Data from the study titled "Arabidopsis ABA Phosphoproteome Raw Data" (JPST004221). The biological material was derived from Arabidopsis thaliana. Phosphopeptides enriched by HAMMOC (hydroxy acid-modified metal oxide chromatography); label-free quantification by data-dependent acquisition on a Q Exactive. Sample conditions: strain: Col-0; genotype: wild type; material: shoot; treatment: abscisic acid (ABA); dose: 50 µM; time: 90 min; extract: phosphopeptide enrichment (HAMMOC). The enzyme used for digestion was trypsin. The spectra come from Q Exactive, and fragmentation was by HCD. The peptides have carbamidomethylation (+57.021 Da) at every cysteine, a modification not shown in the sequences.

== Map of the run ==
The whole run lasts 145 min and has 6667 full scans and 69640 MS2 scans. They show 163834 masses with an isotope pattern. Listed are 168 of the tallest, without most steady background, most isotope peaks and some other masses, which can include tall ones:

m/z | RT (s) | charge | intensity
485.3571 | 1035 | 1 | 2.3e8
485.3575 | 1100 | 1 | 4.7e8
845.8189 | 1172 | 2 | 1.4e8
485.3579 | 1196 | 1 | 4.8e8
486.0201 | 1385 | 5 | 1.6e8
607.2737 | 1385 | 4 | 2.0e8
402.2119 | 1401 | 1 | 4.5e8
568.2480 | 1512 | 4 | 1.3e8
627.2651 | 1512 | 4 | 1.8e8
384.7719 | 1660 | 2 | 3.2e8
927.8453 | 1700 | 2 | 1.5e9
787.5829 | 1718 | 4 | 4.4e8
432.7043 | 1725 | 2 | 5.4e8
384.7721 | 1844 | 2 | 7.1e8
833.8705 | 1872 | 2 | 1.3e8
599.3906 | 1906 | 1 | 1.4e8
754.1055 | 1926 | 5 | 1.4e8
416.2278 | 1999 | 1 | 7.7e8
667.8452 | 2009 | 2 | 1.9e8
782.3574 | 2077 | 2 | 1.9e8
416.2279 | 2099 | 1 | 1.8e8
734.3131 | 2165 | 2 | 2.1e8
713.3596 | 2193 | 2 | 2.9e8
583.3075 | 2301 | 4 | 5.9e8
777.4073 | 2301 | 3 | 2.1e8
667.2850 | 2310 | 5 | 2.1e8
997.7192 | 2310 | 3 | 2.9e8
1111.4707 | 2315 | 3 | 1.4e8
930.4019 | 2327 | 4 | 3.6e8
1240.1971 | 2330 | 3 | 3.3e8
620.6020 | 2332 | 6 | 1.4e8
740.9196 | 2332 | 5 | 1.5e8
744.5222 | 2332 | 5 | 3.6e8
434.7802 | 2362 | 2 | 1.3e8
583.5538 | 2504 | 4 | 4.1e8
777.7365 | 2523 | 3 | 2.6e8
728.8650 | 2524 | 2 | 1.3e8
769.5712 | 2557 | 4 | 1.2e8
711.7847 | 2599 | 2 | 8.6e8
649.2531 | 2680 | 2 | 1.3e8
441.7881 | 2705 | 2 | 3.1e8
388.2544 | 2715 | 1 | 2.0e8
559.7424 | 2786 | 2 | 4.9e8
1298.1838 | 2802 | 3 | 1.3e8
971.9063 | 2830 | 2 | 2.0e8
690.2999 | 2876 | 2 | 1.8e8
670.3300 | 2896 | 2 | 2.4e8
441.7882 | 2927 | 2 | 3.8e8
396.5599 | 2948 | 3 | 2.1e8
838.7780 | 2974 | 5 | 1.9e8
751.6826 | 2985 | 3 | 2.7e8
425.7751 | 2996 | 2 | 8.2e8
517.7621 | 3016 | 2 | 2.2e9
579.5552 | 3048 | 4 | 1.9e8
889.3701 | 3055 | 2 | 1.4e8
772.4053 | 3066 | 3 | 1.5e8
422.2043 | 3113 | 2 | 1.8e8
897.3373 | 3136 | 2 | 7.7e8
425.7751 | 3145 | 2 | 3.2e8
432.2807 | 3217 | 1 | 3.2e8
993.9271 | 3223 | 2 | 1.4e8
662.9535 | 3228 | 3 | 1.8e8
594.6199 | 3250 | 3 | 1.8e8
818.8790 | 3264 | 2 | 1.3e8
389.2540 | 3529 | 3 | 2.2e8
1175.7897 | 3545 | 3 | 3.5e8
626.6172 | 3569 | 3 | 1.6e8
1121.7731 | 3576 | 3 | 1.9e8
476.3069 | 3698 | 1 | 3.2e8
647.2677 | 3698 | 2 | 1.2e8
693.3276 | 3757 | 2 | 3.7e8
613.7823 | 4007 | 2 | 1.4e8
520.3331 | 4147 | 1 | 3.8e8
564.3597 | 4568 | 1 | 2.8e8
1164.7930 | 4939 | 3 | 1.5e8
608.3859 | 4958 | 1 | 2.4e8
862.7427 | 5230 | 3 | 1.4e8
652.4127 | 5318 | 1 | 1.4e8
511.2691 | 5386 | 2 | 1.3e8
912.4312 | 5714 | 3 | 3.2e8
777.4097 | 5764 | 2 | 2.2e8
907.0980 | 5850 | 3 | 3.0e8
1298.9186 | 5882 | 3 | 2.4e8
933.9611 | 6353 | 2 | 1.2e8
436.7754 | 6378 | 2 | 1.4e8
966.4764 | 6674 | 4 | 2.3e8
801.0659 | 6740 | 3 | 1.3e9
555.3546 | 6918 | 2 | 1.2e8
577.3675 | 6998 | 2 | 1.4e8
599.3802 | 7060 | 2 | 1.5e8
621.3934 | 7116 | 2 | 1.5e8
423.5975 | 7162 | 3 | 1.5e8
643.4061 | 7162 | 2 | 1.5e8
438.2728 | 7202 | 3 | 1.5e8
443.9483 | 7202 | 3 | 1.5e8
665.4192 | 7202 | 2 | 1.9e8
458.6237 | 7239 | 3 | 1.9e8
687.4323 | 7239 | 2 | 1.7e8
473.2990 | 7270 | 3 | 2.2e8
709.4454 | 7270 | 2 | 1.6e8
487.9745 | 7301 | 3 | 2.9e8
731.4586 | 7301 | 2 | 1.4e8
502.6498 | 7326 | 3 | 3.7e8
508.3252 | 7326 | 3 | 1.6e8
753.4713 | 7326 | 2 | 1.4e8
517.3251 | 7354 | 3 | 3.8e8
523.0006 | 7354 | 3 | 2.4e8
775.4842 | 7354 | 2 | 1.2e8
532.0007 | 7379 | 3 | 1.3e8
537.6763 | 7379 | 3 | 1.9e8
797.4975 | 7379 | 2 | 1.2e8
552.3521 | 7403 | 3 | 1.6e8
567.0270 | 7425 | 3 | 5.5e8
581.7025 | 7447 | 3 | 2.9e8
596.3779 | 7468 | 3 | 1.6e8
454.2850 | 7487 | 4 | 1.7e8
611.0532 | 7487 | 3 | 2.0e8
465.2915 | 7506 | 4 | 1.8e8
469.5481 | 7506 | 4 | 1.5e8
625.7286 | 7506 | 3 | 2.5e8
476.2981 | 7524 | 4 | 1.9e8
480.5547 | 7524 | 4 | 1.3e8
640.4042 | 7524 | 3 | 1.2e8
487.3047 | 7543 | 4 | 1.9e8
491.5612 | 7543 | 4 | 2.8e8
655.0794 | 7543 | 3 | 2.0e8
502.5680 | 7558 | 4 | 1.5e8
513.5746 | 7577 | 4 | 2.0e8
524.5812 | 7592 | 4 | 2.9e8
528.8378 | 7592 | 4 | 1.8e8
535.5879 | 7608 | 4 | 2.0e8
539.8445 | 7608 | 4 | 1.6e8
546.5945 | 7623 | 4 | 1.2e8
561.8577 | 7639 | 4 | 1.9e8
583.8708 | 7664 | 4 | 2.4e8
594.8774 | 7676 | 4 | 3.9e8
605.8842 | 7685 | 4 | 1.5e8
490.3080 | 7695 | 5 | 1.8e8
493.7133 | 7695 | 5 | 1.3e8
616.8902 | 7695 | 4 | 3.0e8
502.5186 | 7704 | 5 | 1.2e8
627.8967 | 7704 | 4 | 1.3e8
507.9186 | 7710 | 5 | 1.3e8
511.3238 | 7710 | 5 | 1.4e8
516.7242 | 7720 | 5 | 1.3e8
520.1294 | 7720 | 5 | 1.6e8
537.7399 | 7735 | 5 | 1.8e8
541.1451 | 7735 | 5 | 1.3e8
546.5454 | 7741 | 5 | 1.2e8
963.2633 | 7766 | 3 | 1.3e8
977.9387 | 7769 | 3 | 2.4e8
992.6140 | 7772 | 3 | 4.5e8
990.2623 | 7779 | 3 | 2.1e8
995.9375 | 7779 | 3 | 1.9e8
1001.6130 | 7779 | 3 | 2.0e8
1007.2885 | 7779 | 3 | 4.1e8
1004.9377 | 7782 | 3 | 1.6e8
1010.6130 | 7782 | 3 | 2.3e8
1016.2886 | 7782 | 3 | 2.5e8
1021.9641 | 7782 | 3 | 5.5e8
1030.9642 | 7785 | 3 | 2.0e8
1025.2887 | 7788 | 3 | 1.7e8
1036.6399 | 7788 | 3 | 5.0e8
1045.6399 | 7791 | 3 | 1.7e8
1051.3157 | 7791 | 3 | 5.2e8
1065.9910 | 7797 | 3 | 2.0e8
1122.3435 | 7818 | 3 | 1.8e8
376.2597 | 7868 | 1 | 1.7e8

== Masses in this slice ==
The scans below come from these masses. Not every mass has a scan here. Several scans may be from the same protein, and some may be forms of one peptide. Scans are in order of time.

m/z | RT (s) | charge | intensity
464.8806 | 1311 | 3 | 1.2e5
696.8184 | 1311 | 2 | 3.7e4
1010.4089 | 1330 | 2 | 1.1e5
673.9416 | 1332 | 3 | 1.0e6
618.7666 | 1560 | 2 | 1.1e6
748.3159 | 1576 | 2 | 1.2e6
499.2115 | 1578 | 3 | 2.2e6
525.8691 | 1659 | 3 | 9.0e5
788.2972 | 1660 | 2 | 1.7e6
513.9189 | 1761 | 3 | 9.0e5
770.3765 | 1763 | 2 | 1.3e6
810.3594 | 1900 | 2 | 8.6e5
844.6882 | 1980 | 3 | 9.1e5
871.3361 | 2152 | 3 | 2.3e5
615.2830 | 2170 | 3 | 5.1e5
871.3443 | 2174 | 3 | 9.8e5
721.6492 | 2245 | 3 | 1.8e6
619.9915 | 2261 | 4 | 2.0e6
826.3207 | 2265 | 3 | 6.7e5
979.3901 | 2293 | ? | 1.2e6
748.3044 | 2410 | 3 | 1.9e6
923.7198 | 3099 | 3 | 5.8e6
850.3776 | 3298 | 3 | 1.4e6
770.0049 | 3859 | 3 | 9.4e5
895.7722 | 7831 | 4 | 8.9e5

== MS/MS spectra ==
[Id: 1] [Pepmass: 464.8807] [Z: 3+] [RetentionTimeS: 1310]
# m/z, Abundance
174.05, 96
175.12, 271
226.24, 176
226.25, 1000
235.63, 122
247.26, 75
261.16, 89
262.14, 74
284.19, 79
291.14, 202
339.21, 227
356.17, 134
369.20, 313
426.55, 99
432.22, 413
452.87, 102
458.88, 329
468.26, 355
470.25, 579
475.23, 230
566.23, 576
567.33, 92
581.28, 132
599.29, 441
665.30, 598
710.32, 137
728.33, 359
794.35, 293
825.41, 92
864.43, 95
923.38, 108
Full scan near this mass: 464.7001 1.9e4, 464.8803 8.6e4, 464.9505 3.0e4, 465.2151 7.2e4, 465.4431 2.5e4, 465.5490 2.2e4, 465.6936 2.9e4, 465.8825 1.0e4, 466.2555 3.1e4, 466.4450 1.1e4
Interpretation: RS(ph)IEVEETGHR - secure, 99%
Marked peaks:
665.30 → b5
470.25 → y4
566.23 → b4
599.29 → y5
432.22 → parent-H3PO4^3+
728.33 → y6
468.26 → b4-H3PO4
458.88 → parent-H2O^3+
369.20 → y3
794.35 → b6
175.12 → y1
339.21 → b3-H3PO4
291.14 → y5-H2O^2+
710.32 → y6-H2O
581.28 → y5-H2O
235.63 → y4^2+
923.38 → b7
567.33 → b5-H3PO4
825.41 → b7-H3PO4

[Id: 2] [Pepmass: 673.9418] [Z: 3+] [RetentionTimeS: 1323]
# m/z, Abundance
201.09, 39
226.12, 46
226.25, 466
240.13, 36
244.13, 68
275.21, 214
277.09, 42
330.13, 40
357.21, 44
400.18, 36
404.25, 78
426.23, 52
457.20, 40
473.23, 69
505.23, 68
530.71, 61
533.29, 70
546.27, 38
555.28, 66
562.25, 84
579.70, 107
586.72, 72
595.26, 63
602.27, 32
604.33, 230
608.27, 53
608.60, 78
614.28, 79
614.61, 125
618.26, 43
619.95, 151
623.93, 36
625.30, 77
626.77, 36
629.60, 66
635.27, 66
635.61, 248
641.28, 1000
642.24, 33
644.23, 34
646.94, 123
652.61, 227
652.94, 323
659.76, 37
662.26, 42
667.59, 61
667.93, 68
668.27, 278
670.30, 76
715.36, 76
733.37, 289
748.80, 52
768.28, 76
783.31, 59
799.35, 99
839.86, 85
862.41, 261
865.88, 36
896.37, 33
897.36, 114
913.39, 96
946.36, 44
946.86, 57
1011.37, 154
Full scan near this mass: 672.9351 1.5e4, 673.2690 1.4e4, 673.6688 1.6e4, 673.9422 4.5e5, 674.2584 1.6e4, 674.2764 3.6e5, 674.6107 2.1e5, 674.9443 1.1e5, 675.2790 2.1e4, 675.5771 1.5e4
Interpretation: KDLS(ph)EDENM(ox)EEAEEKK - secure, 99%
Marked peaks:
641.28 → parent-H3PO4^3+
652.94 → parent-CH4SO^3+ M+1
733.37 → y6
668.27 → parent-NH3^3+
862.41 → y7
604.33 → y5
652.61 → parent-CH4SO^3+
275.21 → y2
1011.37 → b8
897.36 → y15-H3PO4^2+
579.70 → b9^2+
799.35 → b7-H3PO4
913.39 → b8-H3PO4
839.86 → y14-H3PO4^2+
562.25 → y9^2+
404.25 → y3
670.30 → b6-H3PO4
715.36 → y6-H2O
768.28 → b6
533.29 → y4
473.23 → y8-CH4SO^2+
244.13 → b2
667.93 → parent-H2O^3+
505.23 → y8^2+
555.28 → b5-H3PO4
530.71 → b9-H3PO4^2+
783.31 → y13-H3PO4^2+
946.86 → y15^2+ M+1
426.23 → b4-H3PO4
748.80 → y12^2+
226.12 → b2-H2O
946.36 → y15^2+
357.21 → b3
618.26 → y10-NH3^2+
277.09 → internal-M(ox)E
457.20 → b8-H3PO4^2+
330.13 → internal-EEA
201.09 → internal-EA
659.76 → b11-H3PO4^2+
626.77 → y10^2+
400.18 → b7-H3PO4^2+
644.23 → b10^2+

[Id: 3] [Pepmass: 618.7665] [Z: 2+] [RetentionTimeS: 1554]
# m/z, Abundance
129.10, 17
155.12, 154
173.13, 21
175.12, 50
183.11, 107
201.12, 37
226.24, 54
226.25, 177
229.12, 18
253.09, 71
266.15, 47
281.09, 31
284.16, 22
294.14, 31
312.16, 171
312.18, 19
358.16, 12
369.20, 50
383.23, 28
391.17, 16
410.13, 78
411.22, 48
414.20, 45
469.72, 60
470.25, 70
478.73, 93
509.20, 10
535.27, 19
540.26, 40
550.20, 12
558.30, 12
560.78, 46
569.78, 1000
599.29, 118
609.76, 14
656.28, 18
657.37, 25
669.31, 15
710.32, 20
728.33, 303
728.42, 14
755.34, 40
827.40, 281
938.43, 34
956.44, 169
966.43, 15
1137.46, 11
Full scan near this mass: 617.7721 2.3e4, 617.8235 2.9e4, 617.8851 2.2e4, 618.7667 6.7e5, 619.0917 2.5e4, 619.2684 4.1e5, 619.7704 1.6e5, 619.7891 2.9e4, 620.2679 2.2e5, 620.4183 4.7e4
Against scan 1, this peptide measures about 156.10 Da lighter. The peaks in common include scan 1's y1, y3, y4, y5 and y6. Shifted by that mass: that scan's b4 to 410.13 (b3 here), b5 to 509.20 (b4 here).
Interpretation: S(ph)IEVEETGHR - secure, 99%
Marked peaks:
569.78 → parent-H3PO4^2+
728.33 → y6
827.40 → y7
312.16 → b3-H3PO4
956.44 → y8
599.29 → y5
183.11 → b2-H3PO4
478.73 → y8^2+
410.13 → b3
253.09 → a2
470.25 → y4
469.72 → y8-H2O^2+
175.12 → y1
369.20 → y3
411.22 → b4-H3PO4
414.20 → y7^2+
540.26 → b5-H3PO4
201.12 → internal-EV-CO
938.43 → y8-H2O
281.09 → b2
710.32 → y6-H2O
535.27 → y9^2+
312.18 → y2
229.12 → internal-EV
669.31 → b6-H3PO4
609.76 → parent-H2O^2+
358.16 → internal-EVE
509.20 → b4

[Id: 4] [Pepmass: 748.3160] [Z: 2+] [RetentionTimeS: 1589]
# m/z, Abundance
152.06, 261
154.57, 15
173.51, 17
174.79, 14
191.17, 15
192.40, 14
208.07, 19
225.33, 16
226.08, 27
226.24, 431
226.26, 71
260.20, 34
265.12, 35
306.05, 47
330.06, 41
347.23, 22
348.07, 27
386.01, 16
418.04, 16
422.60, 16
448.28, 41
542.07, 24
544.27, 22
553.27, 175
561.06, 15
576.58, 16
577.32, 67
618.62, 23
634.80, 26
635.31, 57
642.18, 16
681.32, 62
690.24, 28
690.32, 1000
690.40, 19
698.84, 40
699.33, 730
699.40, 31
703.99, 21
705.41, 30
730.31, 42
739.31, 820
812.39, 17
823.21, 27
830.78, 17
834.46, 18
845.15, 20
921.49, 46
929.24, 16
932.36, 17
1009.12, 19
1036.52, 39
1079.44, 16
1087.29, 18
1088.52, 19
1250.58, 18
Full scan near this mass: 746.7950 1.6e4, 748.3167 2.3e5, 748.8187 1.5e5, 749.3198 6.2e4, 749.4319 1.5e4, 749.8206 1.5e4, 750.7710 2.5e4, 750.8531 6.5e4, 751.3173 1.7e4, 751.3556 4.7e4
Interpretation: EYS(ph)DSEKETSLK - secure, 99%
Marked peaks:
739.31 → parent-H2O^2+
699.33 → parent-H3PO4^2+
553.27 → y10-H3PO4^2+
577.32 → y5
921.49 → y8
448.28 → y4
1036.52 → y9
265.12 → a2
260.20 → y2
705.41 → y6
634.80 → y11-H3PO4^2+
347.23 → y3
834.46 → y7

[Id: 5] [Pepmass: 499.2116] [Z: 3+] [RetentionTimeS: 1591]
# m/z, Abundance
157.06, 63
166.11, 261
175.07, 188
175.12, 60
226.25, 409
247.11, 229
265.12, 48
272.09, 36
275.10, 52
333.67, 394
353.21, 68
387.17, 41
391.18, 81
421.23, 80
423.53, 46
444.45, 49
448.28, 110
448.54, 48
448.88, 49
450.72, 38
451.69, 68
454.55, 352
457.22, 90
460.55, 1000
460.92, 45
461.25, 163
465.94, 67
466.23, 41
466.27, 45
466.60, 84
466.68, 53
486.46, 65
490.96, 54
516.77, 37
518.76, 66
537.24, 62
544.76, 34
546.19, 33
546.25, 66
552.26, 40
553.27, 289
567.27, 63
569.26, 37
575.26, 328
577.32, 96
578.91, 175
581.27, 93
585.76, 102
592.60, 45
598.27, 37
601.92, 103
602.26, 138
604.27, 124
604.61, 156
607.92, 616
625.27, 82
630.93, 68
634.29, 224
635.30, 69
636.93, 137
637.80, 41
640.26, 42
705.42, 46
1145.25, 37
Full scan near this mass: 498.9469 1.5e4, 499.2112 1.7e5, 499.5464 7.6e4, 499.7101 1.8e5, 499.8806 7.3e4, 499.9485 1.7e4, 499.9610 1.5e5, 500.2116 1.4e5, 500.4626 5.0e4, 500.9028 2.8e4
The same neutral mass as scan 4, in a different charge state and at about the same time. The peaks in common include scan 4's y4, y5 and y6.
Interpretation: EYS(ph)DSEKETSLK - probable, 90%
Marked peaks:
553.27 → y10-H3PO4^2+
461.25 → y8^2+
602.26 → y10^2+
448.28 → y4
577.32 → y5
353.21 → y6^2+
518.76 → y9^2+
275.10 → b2-H2O
265.12 → a2
705.42 → y6

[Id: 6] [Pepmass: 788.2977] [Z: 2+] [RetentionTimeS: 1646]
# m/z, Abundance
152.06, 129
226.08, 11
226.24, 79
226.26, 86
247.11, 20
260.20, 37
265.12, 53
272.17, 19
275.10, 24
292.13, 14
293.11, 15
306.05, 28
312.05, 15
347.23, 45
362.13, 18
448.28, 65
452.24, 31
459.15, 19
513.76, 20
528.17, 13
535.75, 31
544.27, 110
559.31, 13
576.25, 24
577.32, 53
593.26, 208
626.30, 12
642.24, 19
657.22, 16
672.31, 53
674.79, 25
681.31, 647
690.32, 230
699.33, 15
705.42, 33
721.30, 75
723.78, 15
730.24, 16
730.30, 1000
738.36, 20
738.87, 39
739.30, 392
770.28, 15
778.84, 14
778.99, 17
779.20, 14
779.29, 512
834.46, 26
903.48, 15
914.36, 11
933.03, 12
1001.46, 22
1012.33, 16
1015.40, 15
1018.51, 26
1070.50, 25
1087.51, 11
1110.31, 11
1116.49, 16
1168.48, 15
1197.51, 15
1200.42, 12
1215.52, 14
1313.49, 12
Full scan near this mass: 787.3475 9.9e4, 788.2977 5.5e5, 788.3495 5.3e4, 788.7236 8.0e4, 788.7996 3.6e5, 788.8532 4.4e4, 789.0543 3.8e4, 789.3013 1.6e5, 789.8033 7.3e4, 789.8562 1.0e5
Against scan 4, this peptide measures about 79.96 Da heavier. Shared peaks include that scan's y2, y3, y4, y5, y6 and y7. Shifted by that mass: that scan's y8 to 1001.46, y9 to 1116.49.
Interpretation: EYS(ph)DS(ph)EKETSLK - secure, 99%
Marked peaks:
779.29 → parent-H2O^2+
739.30 → parent-H3PO4^2+
593.26 → y10-H3PO4^2+
448.28 → y4
265.12 → a2
577.32 → y5
347.23 → y3
260.20 → y2
705.42 → y6
452.24 → y8-H3PO4^2+
834.46 → y7
1018.51 → y9-H3PO4
674.79 → y11-H3PO4^2+
275.10 → b2-H2O
1001.46 → y8
642.24 → y10^2+
362.13 → b3-H3PO4
1116.49 → y9
293.11 → b2
723.78 → y11^2+
903.48 → y8-H3PO4
559.31 → y5-H2O
1110.31 → b8-H2O

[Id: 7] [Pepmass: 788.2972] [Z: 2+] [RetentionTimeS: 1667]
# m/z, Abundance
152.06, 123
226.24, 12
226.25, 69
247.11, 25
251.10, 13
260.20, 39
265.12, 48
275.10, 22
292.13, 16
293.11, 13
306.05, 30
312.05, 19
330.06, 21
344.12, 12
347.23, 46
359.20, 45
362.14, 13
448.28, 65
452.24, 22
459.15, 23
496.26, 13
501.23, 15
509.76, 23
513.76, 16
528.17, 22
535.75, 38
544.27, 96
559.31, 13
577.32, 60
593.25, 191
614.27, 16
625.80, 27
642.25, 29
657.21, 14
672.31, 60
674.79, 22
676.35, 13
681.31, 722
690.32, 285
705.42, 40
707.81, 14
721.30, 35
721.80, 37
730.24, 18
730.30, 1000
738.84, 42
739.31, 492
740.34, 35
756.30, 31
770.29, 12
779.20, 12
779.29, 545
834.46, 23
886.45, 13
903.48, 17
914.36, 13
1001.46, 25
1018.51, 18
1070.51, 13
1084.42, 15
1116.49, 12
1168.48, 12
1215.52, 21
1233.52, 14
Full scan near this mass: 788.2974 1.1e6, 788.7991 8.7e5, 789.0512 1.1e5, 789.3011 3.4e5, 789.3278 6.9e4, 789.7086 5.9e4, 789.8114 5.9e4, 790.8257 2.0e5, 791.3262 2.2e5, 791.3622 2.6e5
The same precursor as scan 6 and at about the same time. Shared peaks include that scan's y3, y4, y5, y6, y7, y8, y9 and y10^2+.
Interpretation: EYS(ph)DS(ph)EKETSLK - secure, 99%
Marked peaks:
779.29 → parent-H2O^2+
739.31 → parent-H3PO4^2+
593.25 → y10-H3PO4^2+
448.28 → y4
577.32 → y5
265.12 → a2
347.23 → y3
705.42 → y6
260.20 → y2
642.25 → y10^2+
1001.46 → y8
509.76 → y9-H3PO4^2+
834.46 → y7
275.10 → b2-H2O
674.79 → y11-H3PO4^2+
452.24 → y8-H3PO4^2+
1018.51 → y9-H3PO4
903.48 → y8-H3PO4
501.23 → y8^2+
362.14 → b3-H3PO4
559.31 → y5-H2O
293.11 → b2
1116.49 → y9

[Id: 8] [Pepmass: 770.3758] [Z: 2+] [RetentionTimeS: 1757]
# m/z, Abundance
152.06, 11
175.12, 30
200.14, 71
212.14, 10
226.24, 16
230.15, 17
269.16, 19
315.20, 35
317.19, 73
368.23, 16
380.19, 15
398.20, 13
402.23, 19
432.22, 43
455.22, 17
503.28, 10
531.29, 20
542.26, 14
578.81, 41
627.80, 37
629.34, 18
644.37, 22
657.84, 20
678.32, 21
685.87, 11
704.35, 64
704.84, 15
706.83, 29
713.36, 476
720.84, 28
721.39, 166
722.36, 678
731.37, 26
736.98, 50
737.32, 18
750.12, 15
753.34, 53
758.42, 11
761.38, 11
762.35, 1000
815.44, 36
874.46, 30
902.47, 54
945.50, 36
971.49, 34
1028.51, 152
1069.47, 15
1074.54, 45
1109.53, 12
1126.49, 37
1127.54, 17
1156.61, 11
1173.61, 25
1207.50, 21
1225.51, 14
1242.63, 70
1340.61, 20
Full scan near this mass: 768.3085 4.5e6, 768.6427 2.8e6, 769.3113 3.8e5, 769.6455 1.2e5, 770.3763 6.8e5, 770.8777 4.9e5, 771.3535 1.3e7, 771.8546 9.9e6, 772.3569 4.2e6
Interpretation: AKS(ph)VEAGSNLTSPAK - secure, 99%
Marked peaks:
721.39 → parent-H3PO4^2+
200.14 → b2
1242.63 → y13-H3PO4
1074.54 → y11
945.50 → y10
315.20 → y3
874.46 → y9
1173.61 → y12
1340.61 → y13
269.16 → b3-H3PO4
402.23 → y4
368.23 → b4-H3PO4
761.38 → parent-H2O^2+
685.87 → y14-H3PO4^2+
503.28 → y5

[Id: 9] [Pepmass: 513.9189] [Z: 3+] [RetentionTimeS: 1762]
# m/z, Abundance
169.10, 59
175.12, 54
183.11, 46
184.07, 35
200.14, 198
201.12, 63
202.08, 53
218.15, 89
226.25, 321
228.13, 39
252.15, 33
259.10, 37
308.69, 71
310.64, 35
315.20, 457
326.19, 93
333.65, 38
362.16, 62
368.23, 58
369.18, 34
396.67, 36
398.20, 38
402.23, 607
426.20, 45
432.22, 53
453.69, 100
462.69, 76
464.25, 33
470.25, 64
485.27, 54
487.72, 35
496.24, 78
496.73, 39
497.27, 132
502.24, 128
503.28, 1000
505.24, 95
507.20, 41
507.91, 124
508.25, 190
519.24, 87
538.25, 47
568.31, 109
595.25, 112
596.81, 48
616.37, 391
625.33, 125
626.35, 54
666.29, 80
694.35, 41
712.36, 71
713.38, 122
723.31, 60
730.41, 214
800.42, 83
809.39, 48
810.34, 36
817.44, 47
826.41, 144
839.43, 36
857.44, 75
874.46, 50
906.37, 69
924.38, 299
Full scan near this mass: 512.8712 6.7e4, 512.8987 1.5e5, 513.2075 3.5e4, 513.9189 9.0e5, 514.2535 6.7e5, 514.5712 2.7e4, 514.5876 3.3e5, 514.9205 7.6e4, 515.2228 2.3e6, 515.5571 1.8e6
The same neutral mass as scan 8, at another charge and at about the same time. Recurring here: scan 8's b2, y3, y4, y5 and y9.
Interpretation: AKS(ph)VEAGSNLTSPAK - secure, 99%
Marked peaks:
503.28 → y5
402.23 → y4
315.20 → y3
616.37 → y6
924.38 → b9
730.41 → y7
200.14 → b2
508.25 → parent-NH3^3+
826.41 → b9-H3PO4
497.27 → b5-H3PO4
625.33 → b7-H3PO4
507.91 → parent-H2O^3+
713.38 → y7-NH3
595.25 → b5
568.31 → b6-H3PO4
453.69 → b9-H2O^2+
218.15 → y2
519.24 → b10^2+
800.42 → y8-NH3
666.29 → b6
462.69 → b9^2+
857.44 → y9-NH3
712.36 → b8-H3PO4
308.69 → y6^2+
906.37 → b9-H2O
470.25 → b10-H3PO4^2+
201.12 → y2-NH3
362.16 → b7^2+
723.31 → b7
169.10 → internal-PA
368.23 → b4-H3PO4
485.27 → y5-H2O
202.08 → internal-SN
874.46 → y9
817.44 → y8
183.11 → b2-NH3
228.13 → internal-NL
333.65 → b6^2+
259.10 → internal-GSN
810.34 → b8
396.67 → b8-H2O^2+
184.07 → b3^2+
252.15 → y5^2+
464.25 → y10-H2O^2+

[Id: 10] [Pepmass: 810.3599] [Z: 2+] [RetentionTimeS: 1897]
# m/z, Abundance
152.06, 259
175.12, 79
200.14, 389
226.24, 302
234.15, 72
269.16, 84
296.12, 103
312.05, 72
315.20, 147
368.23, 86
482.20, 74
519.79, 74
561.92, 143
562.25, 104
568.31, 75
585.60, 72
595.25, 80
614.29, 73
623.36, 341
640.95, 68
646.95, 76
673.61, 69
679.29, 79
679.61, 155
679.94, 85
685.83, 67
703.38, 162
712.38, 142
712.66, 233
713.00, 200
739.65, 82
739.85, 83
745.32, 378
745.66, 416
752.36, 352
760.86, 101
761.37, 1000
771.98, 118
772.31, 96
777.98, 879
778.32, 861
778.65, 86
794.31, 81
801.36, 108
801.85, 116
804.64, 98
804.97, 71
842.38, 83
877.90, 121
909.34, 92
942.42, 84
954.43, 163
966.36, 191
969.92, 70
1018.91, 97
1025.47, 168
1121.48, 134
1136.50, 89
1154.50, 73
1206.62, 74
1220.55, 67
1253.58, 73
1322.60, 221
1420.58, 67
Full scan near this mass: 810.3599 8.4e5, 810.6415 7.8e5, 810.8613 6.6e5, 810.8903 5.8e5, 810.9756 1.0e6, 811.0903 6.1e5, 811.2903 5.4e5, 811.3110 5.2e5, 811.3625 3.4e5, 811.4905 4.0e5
Compared with scan 8, this peptide measures about 79.97 Da heavier. The peaks in common include that scan's b2 and y3. Shifted by that mass: scan 8's y4 to 482.20, y9 to 954.43, y10 to 1025.47, y11 to 1154.50, y12 to 1253.58.
Interpretation: AKS(ph)VEAGSNLTS(ph)PAK - probable, 95%
Marked peaks:
761.37 → parent-H3PO4^2+
200.14 → b2
1322.60 → y13-H3PO4
1025.47 → y10
954.43 → y9
315.20 → y3
1121.48 → b11-NH3
801.85 → parent-NH3^2+
1136.50 → y11-H2O
368.23 → b4-H3PO4
269.16 → b3-H3PO4
595.25 → b5
568.31 → b6-H3PO4
482.20 → y4
1154.50 → y11
1253.58 → y12
1420.58 → y13

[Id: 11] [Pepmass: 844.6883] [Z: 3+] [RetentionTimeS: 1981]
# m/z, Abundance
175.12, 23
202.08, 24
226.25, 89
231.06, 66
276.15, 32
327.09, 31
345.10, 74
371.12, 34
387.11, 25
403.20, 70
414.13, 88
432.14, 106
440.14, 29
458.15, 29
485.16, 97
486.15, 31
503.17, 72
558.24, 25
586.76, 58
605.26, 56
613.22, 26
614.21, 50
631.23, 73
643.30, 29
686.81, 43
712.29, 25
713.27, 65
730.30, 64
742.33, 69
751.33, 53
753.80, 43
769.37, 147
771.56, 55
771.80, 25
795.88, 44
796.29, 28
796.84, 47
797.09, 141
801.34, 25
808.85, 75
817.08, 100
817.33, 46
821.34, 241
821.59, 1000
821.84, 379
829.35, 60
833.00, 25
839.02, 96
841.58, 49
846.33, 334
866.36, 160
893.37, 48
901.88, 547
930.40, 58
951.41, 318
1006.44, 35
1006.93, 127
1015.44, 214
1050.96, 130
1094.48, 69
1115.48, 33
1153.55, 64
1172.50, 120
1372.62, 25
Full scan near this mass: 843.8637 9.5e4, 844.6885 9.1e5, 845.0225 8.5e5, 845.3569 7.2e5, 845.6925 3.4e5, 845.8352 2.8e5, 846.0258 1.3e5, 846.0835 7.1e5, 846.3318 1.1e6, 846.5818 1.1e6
Interpretation: DDNSAQVADDESLGGQTSHSDNNR - secure, 99%
Marked peaks:
901.88 → y17^2+
951.41 → y18^2+
1015.44 → y19^2+
866.36 → y16^2+
1050.96 → y20^2+
1006.93 → y19-NH3^2+
1172.50 → y11
432.14 → b4
485.16 → b5-H2O
839.02 → parent-NH3^3+
414.13 → b4-H2O
808.85 → y15^2+
345.10 → b3
631.23 → b6
503.17 → b5
403.20 → y3
1094.48 → y21^2+
742.33 → y6
231.06 → b2
713.27 → b7-NH3
730.30 → b7
829.35 → y7
586.76 → y11^2+
930.40 → y8
605.26 → y5
751.33 → y14^2+
614.21 → b6-NH3
893.37 → y17-NH3^2+
686.81 → y13^2+
1006.44 → y19-H2O^2+
1115.48 → y10
327.09 → b3-H2O
486.15 → b5-NH3
643.30 → y12^2+
613.22 → b6-H2O
712.29 → b7-H2O
1372.62 → y13
558.24 → y10^2+
801.34 → b8
202.08 → internal-NS
175.12 → y1

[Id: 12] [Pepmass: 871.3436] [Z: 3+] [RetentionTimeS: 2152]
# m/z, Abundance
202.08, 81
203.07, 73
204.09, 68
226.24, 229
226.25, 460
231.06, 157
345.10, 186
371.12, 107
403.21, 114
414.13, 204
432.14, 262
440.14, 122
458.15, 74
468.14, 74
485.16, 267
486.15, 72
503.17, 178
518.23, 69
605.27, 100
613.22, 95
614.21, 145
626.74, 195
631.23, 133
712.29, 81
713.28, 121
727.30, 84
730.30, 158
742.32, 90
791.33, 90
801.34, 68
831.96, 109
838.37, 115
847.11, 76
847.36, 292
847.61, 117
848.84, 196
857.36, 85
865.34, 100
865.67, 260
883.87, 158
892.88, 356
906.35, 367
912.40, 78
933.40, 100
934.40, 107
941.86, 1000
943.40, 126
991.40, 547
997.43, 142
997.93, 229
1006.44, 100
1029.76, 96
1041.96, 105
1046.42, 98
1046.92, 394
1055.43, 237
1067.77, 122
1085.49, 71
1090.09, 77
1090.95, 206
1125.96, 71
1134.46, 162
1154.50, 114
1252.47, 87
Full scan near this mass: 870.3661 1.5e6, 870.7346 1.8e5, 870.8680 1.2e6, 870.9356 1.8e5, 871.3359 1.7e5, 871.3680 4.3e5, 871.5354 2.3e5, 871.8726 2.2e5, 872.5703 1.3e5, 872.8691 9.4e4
Against scan 11, the neutral mass is about 79.97 Da heavier. The peaks in common include scan 11's b4, b5, b6, b7, b8, y3, y5 and y6. Moved by the same mass, divided by the ion's charge: scan 11's y11 to 1252.47, y11^2+ to 626.74, y16^2+ to 906.35, y17^2+ to 941.86, y18^2+ to 991.40.
Interpretation: DDNSAQVADDESLGGQTS(ph)HSDNNR - favoured, 65%; or DDNSAQVADDESLGGQT(ph)SHSDNNR - outside chance, 35%
Marked peaks under the best match:
941.86 → y17^2+
991.40 → y18^2+
1046.92 → y19-NH3^2+
906.35 → y16^2+
892.88 → y17-H3PO4^2+
485.16 → b5-H2O
432.14 → b4
865.67 → parent-NH3^3+
1055.43 → y19^2+
1090.95 → y20^2+
414.13 → b4-H2O
626.74 → y11^2+
345.10 → b3
503.17 → b5
1134.46 → y21^2+
730.30 → b7
231.06 → b2
614.21 → b6-NH3
631.23 → b6
713.28 → b7-NH3
403.21 → y3
1154.50 → y11-H3PO4
1041.96 → y20-H3PO4^2+
1006.44 → y19-H3PO4^2+
605.27 → y5
865.34 → parent-H2O^3+
1046.42 → y19-H2O^2+
613.22 → b6-H2O
742.32 → y6
1252.47 → y11
857.36 → y16-H3PO4^2+
202.08 → internal-NS
712.29 → b7-H2O
912.40 → y8-H3PO4
203.07 → a2
486.15 → b5-NH3
1125.96 → y21-NH3^2+
518.23 → y4
801.34 → b8

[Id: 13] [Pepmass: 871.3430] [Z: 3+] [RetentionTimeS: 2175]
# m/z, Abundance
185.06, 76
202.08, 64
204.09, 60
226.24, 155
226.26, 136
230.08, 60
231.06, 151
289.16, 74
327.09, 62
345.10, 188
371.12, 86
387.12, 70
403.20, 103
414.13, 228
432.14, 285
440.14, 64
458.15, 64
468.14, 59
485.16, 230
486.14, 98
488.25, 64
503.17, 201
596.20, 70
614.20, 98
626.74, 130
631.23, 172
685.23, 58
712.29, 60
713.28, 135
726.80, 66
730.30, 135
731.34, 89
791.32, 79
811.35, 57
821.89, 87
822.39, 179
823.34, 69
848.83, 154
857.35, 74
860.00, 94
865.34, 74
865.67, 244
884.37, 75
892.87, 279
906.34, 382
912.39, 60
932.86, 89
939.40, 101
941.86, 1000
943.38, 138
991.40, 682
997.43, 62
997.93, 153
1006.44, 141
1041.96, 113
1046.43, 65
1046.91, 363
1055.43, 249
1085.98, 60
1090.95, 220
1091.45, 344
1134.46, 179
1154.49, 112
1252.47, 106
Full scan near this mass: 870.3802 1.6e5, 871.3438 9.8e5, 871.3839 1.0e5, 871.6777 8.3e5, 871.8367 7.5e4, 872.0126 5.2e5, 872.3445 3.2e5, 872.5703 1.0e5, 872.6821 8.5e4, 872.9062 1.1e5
Against scan 11, the neutral mass is about 79.96 Da heavier. Recurring here: that scan's b2, b3, b4, b5, b6, b7 and y3. Shifted by that mass, divided by the ion's charge: scan 11's y5 to 685.23, y11 to 1252.47, y11^2+ to 626.74, y13^2+ to 726.80, y14^2+ to 791.32.
Interpretation: DDNSAQVADDESLGGQTSHS(ph)DNNR - probable, 85%; or DDNSAQVADDESLGGQTS(ph)HSDNNR - outside chance, 10%
Marked peaks under the best match:
941.86 → y17^2+
991.40 → y18^2+
906.34 → y16^2+
1046.91 → y19-NH3^2+
1091.45 → y20^2+ M+1
432.14 → b4
892.87 → y17-H3PO4^2+
1055.43 → y19^2+
865.67 → parent-NH3^3+
485.16 → b5-H2O
414.13 → b4-H2O
1090.95 → y20^2+
503.17 → b5
345.10 → b3
1134.46 → y21^2+
631.23 → b6
848.83 → y15^2+
231.06 → b2
1006.44 → y19-H3PO4^2+
730.30 → b7
713.28 → b7-NH3
626.74 → y11^2+
1041.96 → y20-H3PO4^2+
1154.49 → y11-H3PO4
1252.47 → y11
403.20 → y3
486.14 → b5-NH3
614.20 → b6-NH3
932.86 → y17-H2O^2+
791.32 → y14^2+
857.35 → y16-H3PO4^2+
289.16 → y2
865.34 → parent-H2O^3+
726.80 → y13^2+
1046.43 → y19-H2O^2+
202.08 → internal-NS
327.09 → b3-H2O
230.08 → internal-DN
912.39 → y8-H3PO4
712.29 → b7-H2O
685.23 → y5
811.35 → y7-H3PO4

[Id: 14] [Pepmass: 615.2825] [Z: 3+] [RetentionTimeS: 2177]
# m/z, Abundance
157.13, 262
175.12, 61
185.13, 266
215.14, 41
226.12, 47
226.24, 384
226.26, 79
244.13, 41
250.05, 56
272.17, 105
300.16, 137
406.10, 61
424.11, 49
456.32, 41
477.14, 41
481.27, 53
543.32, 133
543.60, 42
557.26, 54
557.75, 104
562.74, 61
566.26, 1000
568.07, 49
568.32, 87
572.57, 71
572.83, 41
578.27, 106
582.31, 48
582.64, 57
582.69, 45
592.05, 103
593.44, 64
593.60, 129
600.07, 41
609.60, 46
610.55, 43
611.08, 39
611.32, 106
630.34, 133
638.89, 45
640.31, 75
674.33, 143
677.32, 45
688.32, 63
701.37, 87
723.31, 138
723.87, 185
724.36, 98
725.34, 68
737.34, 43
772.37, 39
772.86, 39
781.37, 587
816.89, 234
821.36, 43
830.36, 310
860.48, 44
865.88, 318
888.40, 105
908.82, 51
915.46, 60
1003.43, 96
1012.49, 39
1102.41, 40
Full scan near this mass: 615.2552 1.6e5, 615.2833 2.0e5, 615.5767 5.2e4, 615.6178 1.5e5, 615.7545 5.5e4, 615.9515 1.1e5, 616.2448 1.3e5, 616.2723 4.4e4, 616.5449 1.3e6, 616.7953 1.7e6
Interpretation: IADVS(ph)DSDTSQKELQK - favoured, 70%; or IADVSDS(ph)DTSQKELQK - outside chance, 20%
Marked peaks under the best match:
781.37 → y14-H3PO4^2+
865.88 → y15^2+
830.36 → y14^2+
185.13 → b2
157.13 → a2
816.89 → y15-H3PO4^2+
674.33 → y12-H3PO4^2+
723.31 → y12^2+
300.16 → b3
481.27 → y8^2+
609.60 → parent-NH3^3+
860.48 → y7
821.36 → y14-H2O^2+

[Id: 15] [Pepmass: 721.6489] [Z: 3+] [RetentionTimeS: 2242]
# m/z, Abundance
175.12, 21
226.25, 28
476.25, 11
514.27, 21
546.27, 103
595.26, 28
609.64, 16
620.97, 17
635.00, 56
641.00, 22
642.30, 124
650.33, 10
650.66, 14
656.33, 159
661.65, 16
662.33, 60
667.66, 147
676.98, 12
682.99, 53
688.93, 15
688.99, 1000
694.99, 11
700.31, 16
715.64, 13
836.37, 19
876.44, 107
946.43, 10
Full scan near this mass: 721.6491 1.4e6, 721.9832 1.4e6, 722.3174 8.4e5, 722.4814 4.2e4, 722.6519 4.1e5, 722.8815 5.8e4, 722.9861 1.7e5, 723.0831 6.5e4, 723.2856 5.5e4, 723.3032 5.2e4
Interpretation: AS(ph)PRPM(ox)VERS(ph)PSSTSLER - uncertain, 60%; or anything else - uncertain, 40%
Marked peaks:
688.99 → parent-H3PO4^3+
642.30 → y16^3+
876.44 → y8
595.26 → b10-H3PO4^2+
175.12 → y1
836.37 → y14^2+
700.31 → parent-CH4SO^3+
715.64 → parent-H2O^3+

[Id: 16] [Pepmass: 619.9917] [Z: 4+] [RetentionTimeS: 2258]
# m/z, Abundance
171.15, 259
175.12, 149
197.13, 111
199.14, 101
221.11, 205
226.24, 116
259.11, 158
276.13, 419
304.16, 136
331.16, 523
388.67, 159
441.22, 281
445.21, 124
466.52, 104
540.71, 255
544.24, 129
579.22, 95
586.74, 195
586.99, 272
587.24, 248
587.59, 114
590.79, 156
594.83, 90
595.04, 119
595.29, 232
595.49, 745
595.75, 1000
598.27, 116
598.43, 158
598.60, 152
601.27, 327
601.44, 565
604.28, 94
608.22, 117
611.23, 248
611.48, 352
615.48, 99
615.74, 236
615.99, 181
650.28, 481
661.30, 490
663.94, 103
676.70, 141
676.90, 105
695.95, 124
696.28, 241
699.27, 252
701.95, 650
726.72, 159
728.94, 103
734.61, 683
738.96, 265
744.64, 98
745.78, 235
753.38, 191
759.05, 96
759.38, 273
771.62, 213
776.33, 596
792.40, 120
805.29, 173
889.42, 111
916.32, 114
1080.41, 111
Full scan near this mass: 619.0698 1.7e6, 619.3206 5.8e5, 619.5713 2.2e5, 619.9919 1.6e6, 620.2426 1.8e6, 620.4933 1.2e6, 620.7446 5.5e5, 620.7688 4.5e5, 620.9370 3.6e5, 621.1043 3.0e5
Interpretation: FQDNDHGHEPDS(ph)ELDGYHER - secure, 99%
Marked peaks:
595.75 → parent-H3PO4^4+ M+1
595.49 → parent-H3PO4^4+
734.61 → y18^3+
776.33 → y6
331.16 → y5^2+
661.30 → y5
650.28 → y11-H3PO4^2+
276.13 → b2
441.22 → y3
540.71 → b9^2+
699.27 → y11^2+
615.74 → parent-NH3^4+
745.78 → b13-H3PO4^2+
221.11 → y3^2+
615.99 → parent-NH3^4+ M+1
388.67 → y6^2+
259.11 → b2-NH3
175.12 → y1
304.16 → y2
544.24 → y9-H3PO4^2+
445.21 → y7^2+
1080.41 → b9
889.42 → y7
466.52 → y11^3+
604.28 → y4

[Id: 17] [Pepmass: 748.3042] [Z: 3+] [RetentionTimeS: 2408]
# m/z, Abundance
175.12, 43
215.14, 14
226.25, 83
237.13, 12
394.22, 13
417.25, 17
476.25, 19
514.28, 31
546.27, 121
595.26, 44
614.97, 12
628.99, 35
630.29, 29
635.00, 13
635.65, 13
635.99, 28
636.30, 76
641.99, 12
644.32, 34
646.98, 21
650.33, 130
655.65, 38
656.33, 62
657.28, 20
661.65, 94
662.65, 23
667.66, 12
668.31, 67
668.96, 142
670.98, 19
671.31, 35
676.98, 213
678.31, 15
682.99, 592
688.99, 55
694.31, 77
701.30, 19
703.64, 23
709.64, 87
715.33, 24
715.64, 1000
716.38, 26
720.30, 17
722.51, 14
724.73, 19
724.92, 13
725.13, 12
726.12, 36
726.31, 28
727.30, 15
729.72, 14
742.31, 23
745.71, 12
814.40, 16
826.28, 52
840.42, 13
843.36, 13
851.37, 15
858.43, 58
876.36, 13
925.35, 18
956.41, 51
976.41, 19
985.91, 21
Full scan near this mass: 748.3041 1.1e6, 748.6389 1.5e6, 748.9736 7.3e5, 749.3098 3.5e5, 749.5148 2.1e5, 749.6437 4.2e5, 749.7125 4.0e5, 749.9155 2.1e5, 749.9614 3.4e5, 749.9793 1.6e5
Interpretation: AS(ph)PRPM(ox)VERS(ph)PSSTS(ph)LER - outside chance, 20%; or AS(ph)PRPM(ox)VERS(ph)PS(ph)STSLER - outside chance, 15%; or AS(ph)PRPM(ox)VERS(ph)PSS(ph)TSLER - outside chance, 15%; or AS(ph)PRPM(ox)VERS(ph)PSST(ph)SLER - outside chance, 5%; or anything else - uncertain, 45%
Marked peaks under the best match:
715.64 → parent-H3PO4^3+
668.96 → y16^3+
858.43 → y8-H3PO4
956.41 → y8
595.26 → b10-H3PO4^2+
175.12 → y1
742.31 → parent-H2O^3+
985.91 → b17-H3PO4^2+
417.25 → y3
727.30 → b12-H2O^2+
876.36 → y14^2+
394.22 → b4-H3PO4

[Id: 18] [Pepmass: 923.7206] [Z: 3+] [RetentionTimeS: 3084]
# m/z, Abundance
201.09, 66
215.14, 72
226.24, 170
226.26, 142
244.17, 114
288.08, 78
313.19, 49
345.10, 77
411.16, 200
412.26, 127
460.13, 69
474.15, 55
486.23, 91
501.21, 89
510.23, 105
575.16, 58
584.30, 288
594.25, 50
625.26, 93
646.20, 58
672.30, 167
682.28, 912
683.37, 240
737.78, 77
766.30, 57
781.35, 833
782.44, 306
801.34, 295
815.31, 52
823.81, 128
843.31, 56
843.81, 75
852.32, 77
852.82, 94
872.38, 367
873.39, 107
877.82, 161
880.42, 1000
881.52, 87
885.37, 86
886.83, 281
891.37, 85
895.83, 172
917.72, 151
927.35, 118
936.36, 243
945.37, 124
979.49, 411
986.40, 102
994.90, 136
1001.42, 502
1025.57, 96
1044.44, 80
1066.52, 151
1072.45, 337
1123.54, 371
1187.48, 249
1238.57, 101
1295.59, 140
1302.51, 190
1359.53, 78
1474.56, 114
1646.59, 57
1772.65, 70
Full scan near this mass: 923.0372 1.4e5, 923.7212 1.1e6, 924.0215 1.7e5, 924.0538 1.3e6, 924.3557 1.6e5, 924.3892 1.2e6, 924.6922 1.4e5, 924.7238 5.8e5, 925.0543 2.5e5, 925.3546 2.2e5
Interpretation: KGANDGEEAEADDGDGDGSVVVGDVS(ph)PK - secure, 99%
Marked peaks:
880.42 → y8
682.28 → y6
781.35 → y7
1001.42 → b10
979.49 → y9
1123.54 → y11
872.38 → b9
1072.45 → b11
782.44 → y8-H3PO4
801.34 → b8
584.30 → y6-H3PO4
886.83 → b19-H2O^2+
1187.48 → b12
936.36 → b20-H2O^2+
683.37 → y7-H3PO4
411.16 → y3
1302.51 → b13
895.83 → b19^2+
672.30 → b7
917.72 → parent-H2O^3+
1066.52 → y10
1295.59 → y13
994.90 → b21^2+
823.81 → b17^2+
412.26 → y4-H3PO4
945.37 → b20^2+
244.17 → y2
1474.56 → b15
510.23 → y4
986.40 → b21-NH3^2+
1238.57 → y12
1025.57 → y11-H3PO4
852.82 → b18^2+ M+1
625.26 → y5
486.23 → b5
501.21 → b10^2+
881.52 → y9-H3PO4
1044.44 → b22^2+
288.08 → internal-DDG
1359.53 → b14
852.32 → b18^2+
345.10 → internal-DGDG
737.78 → b15^2+
843.81 → b18-H2O^2+ M+1
1772.65 → b19-H2O
201.09 → internal-EA
766.30 → b16^2+
843.31 → b18-H2O^2+
594.25 → b12^2+
313.19 → y3-H3PO4

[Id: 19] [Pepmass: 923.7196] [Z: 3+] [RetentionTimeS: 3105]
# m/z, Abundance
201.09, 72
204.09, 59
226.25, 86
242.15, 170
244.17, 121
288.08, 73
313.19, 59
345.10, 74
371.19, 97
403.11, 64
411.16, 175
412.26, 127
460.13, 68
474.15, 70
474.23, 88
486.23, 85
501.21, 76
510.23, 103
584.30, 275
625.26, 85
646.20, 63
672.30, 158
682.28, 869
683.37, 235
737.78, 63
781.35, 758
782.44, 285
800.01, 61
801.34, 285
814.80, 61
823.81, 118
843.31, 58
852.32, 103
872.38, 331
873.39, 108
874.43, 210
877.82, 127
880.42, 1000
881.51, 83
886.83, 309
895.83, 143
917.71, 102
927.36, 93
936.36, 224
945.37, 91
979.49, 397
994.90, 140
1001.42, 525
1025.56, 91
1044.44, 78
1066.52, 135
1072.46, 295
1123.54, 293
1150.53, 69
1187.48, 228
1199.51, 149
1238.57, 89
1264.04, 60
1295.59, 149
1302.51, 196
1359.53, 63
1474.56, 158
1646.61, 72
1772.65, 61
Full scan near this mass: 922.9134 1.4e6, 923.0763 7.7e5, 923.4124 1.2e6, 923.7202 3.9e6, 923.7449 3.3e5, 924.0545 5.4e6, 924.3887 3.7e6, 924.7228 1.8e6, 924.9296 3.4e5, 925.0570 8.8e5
Same precursor as scan 18 and at about the same time. The peaks in common include scan 18's y6, y7, y8, y9, y10, y11, y12 and y13.
Interpretation: KGANDGEEAEADDGDGDGSVVVGDVS(ph)PK - secure, 99%
Marked peaks:
880.42 → y8
682.28 → y6
781.35 → y7
1001.42 → b10
979.49 → y9
872.38 → b9
886.83 → b19-H2O^2+
1072.46 → b11
1123.54 → y11
782.44 → y8-H3PO4
801.34 → b8
584.30 → y6-H3PO4
683.37 → y7-H3PO4
1187.48 → b12
936.36 → b20-H2O^2+
1302.51 → b13
411.16 → y3
1474.56 → b15
672.30 → b7
1295.59 → y13
895.83 → b19^2+
994.90 → b21^2+
1066.52 → y10
412.26 → y4-H3PO4
244.17 → y2
823.81 → b17^2+
510.23 → y4
852.32 → b18^2+
917.71 → parent-H2O^3+
371.19 → internal-VVGD
1025.56 → y11-H3PO4
945.37 → b20^2+
1238.57 → y12
625.26 → y5
486.23 → b5
881.51 → y9-H3PO4
1044.44 → b22^2+
501.21 → b10^2+
345.10 → internal-DGDG
288.08 → internal-DDG
1646.61 → b17
201.09 → internal-EA
403.11 → internal-DDGD
737.78 → b15^2+
1359.53 → b14
1772.65 → b19-H2O
814.80 → b17-H2O^2+
313.19 → y3-H3PO4
843.31 → b18-H2O^2+

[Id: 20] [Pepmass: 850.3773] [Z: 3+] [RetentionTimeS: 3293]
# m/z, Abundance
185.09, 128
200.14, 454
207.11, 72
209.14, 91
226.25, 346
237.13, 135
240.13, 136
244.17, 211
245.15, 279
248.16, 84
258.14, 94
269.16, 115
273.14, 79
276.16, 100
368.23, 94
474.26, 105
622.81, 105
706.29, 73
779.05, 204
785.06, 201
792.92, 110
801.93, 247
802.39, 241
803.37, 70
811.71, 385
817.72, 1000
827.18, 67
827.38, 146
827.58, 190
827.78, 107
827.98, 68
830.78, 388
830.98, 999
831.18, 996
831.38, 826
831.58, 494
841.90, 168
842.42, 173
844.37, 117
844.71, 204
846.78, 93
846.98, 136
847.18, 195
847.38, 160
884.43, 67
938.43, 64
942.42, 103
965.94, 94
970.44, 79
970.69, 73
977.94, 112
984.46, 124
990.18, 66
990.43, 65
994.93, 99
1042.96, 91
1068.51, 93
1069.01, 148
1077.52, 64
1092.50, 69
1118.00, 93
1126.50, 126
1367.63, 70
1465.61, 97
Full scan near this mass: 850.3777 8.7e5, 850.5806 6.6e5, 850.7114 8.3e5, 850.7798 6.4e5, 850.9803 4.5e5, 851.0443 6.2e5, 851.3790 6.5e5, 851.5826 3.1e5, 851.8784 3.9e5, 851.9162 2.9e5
Interpretation: AKS(ph)VEAGSNLTS(ph)PAKELHASS(ph)PK - outside chance, 35%; or AKS(ph)VEAGSNLT(ph)SPAKELHASS(ph)PK - outside chance, 15%; or AKS(ph)VEAGSNLTS(ph)PAKELHAS(ph)SPK - outside chance, 10%; or AKS(ph)VEAGS(ph)NLTSPAKELHASS(ph)PK - outside chance, 5%; or anything else - outside chance, 35%
Marked peaks under the best match:
817.72 → parent-H3PO4^3+
200.14 → b2
244.17 → y2
844.71 → parent-H2O^3+ M+1
1126.50 → y21-H3PO4^2+
844.37 → parent-H2O^3+
269.16 → b3-H3PO4
977.94 → y18^2+
622.81 → y11^2+
942.42 → y17^2+
368.23 → b4-H3PO4
706.29 → y6

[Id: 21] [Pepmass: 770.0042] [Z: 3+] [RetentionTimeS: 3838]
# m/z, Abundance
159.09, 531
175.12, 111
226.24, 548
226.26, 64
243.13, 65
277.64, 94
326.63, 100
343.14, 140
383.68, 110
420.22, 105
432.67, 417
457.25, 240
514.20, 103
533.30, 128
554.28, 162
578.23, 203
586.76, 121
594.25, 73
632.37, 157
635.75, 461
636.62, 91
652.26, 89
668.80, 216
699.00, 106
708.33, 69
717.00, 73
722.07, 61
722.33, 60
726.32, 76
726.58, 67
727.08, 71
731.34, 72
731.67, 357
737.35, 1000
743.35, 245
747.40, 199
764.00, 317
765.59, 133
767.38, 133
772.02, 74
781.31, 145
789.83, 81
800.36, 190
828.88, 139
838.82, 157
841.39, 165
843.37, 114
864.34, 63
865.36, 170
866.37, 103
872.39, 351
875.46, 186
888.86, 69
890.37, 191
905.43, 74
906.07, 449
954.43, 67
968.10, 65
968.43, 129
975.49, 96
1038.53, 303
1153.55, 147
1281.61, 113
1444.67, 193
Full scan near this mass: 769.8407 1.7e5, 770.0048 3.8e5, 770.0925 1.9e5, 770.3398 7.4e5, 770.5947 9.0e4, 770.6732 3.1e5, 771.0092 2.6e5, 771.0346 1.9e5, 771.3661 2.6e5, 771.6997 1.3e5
Interpretation: DGRRS(ph)PDYQDYQDVITGSR - secure, 99%
Marked peaks:
737.35 → parent-H3PO4^3+
635.75 → b10^2+
432.67 → b7^2+
731.67 → y18^3+
764.00 → parent-H2O^3+
1038.53 → y9
578.23 → b9^2+
747.40 → y7
1444.67 → y12
875.46 → y8
554.28 → b5-H3PO4
632.37 → y6
838.82 → b13^2+
1153.55 → y10
781.31 → b12^2+
828.88 → y14^2+
533.30 → y5
586.76 → b10-H3PO4^2+
1281.61 → y11
175.12 → y1
383.68 → b7-H3PO4^2+
420.22 → y4
514.20 → b8^2+
326.63 → b5^2+
277.64 → b5-H3PO4^2+
652.26 → b5
789.83 → b13-H3PO4^2+
243.13 → b4^2+
864.34 → b7

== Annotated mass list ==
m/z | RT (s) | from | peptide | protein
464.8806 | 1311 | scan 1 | RS(ph)IEVEETGHR | MYN8.5
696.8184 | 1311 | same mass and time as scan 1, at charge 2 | RS(ph)IEVEETGHR | MYN8.5
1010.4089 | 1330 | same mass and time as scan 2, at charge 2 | KDLS(ph)EDENM(ox)EEAEEKK | MYN8.5
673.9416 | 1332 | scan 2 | KDLS(ph)EDENM(ox)EEAEEKK | MYN8.5
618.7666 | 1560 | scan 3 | S(ph)IEVEETGHR | MYN8.5
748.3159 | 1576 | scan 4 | EYS(ph)DSEKETSLK | MYN8.5
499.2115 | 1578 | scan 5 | EYS(ph)DSEKETSLK | MYN8.5
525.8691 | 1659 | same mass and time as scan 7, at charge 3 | EYS(ph)DS(ph)EKETSLK | MYN8.5
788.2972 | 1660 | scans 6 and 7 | EYS(ph)DS(ph)EKETSLK | MYN8.5
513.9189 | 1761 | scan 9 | AKS(ph)VEAGSNLTSPAK | MYN8.5
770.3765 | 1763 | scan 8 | AKS(ph)VEAGSNLTSPAK | MYN8.5
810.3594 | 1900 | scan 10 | AKS(ph)VEAGSNLTS(ph)PAK | MYN8.5
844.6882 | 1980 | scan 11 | DDNSAQVADDESLGGQTSHSDNNR | MYN8.5
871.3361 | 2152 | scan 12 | DDNSAQVADDESLGGQTS(ph)HSDNNR (site uncertain) | MYN8.5
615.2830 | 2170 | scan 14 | IADVS(ph)DSDTSQKELQK (site uncertain) | MYN8.5
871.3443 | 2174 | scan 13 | DDNSAQVADDESLGGQTSHS(ph)DNNR (site uncertain) | MYN8.5
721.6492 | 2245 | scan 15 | AS(ph)PRPM(ox)VERS(ph)PSSTSLER (uncertain) | MYN8.5, if the peptide is right
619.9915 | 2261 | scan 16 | FQDNDHGHEPDS(ph)ELDGYHER | MYN8.5
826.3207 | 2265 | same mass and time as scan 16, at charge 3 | FQDNDHGHEPDS(ph)ELDGYHER | MYN8.5
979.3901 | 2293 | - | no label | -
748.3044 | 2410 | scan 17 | AS(ph)PRPM(ox)VERS(ph)PSSTS(ph)LER (only a guess) | MYN8.5, if the peptide is right
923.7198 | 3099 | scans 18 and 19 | KGANDGEEAEADDGDGDGSVVVGDVS(ph)PK | MYN8.5
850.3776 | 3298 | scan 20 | AKS(ph)VEAGSNLTS(ph)PAKELHASS(ph)PK (only a guess) | MYN8.5, if the peptide is right
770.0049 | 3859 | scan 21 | DGRRS(ph)PDYQDYQDVITGSR | MYN8.5
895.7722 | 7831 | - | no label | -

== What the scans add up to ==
- Scans 1, 2, 3, 4, 5, 6, 7, 8, 9, 10, 11, 12, 13, 14, 16, 18, 19 and 21: 10 peptides of LOW protein: zinc finger CCCH domain protein (MYN8.5, Q9LV05). These scans cover residues 18-29, 284-303, 423-441, 550-560, 786-824, 985-1000 and 1114-1156 of its 1181 residues. Scans 15, 17 and 20 may belong here too.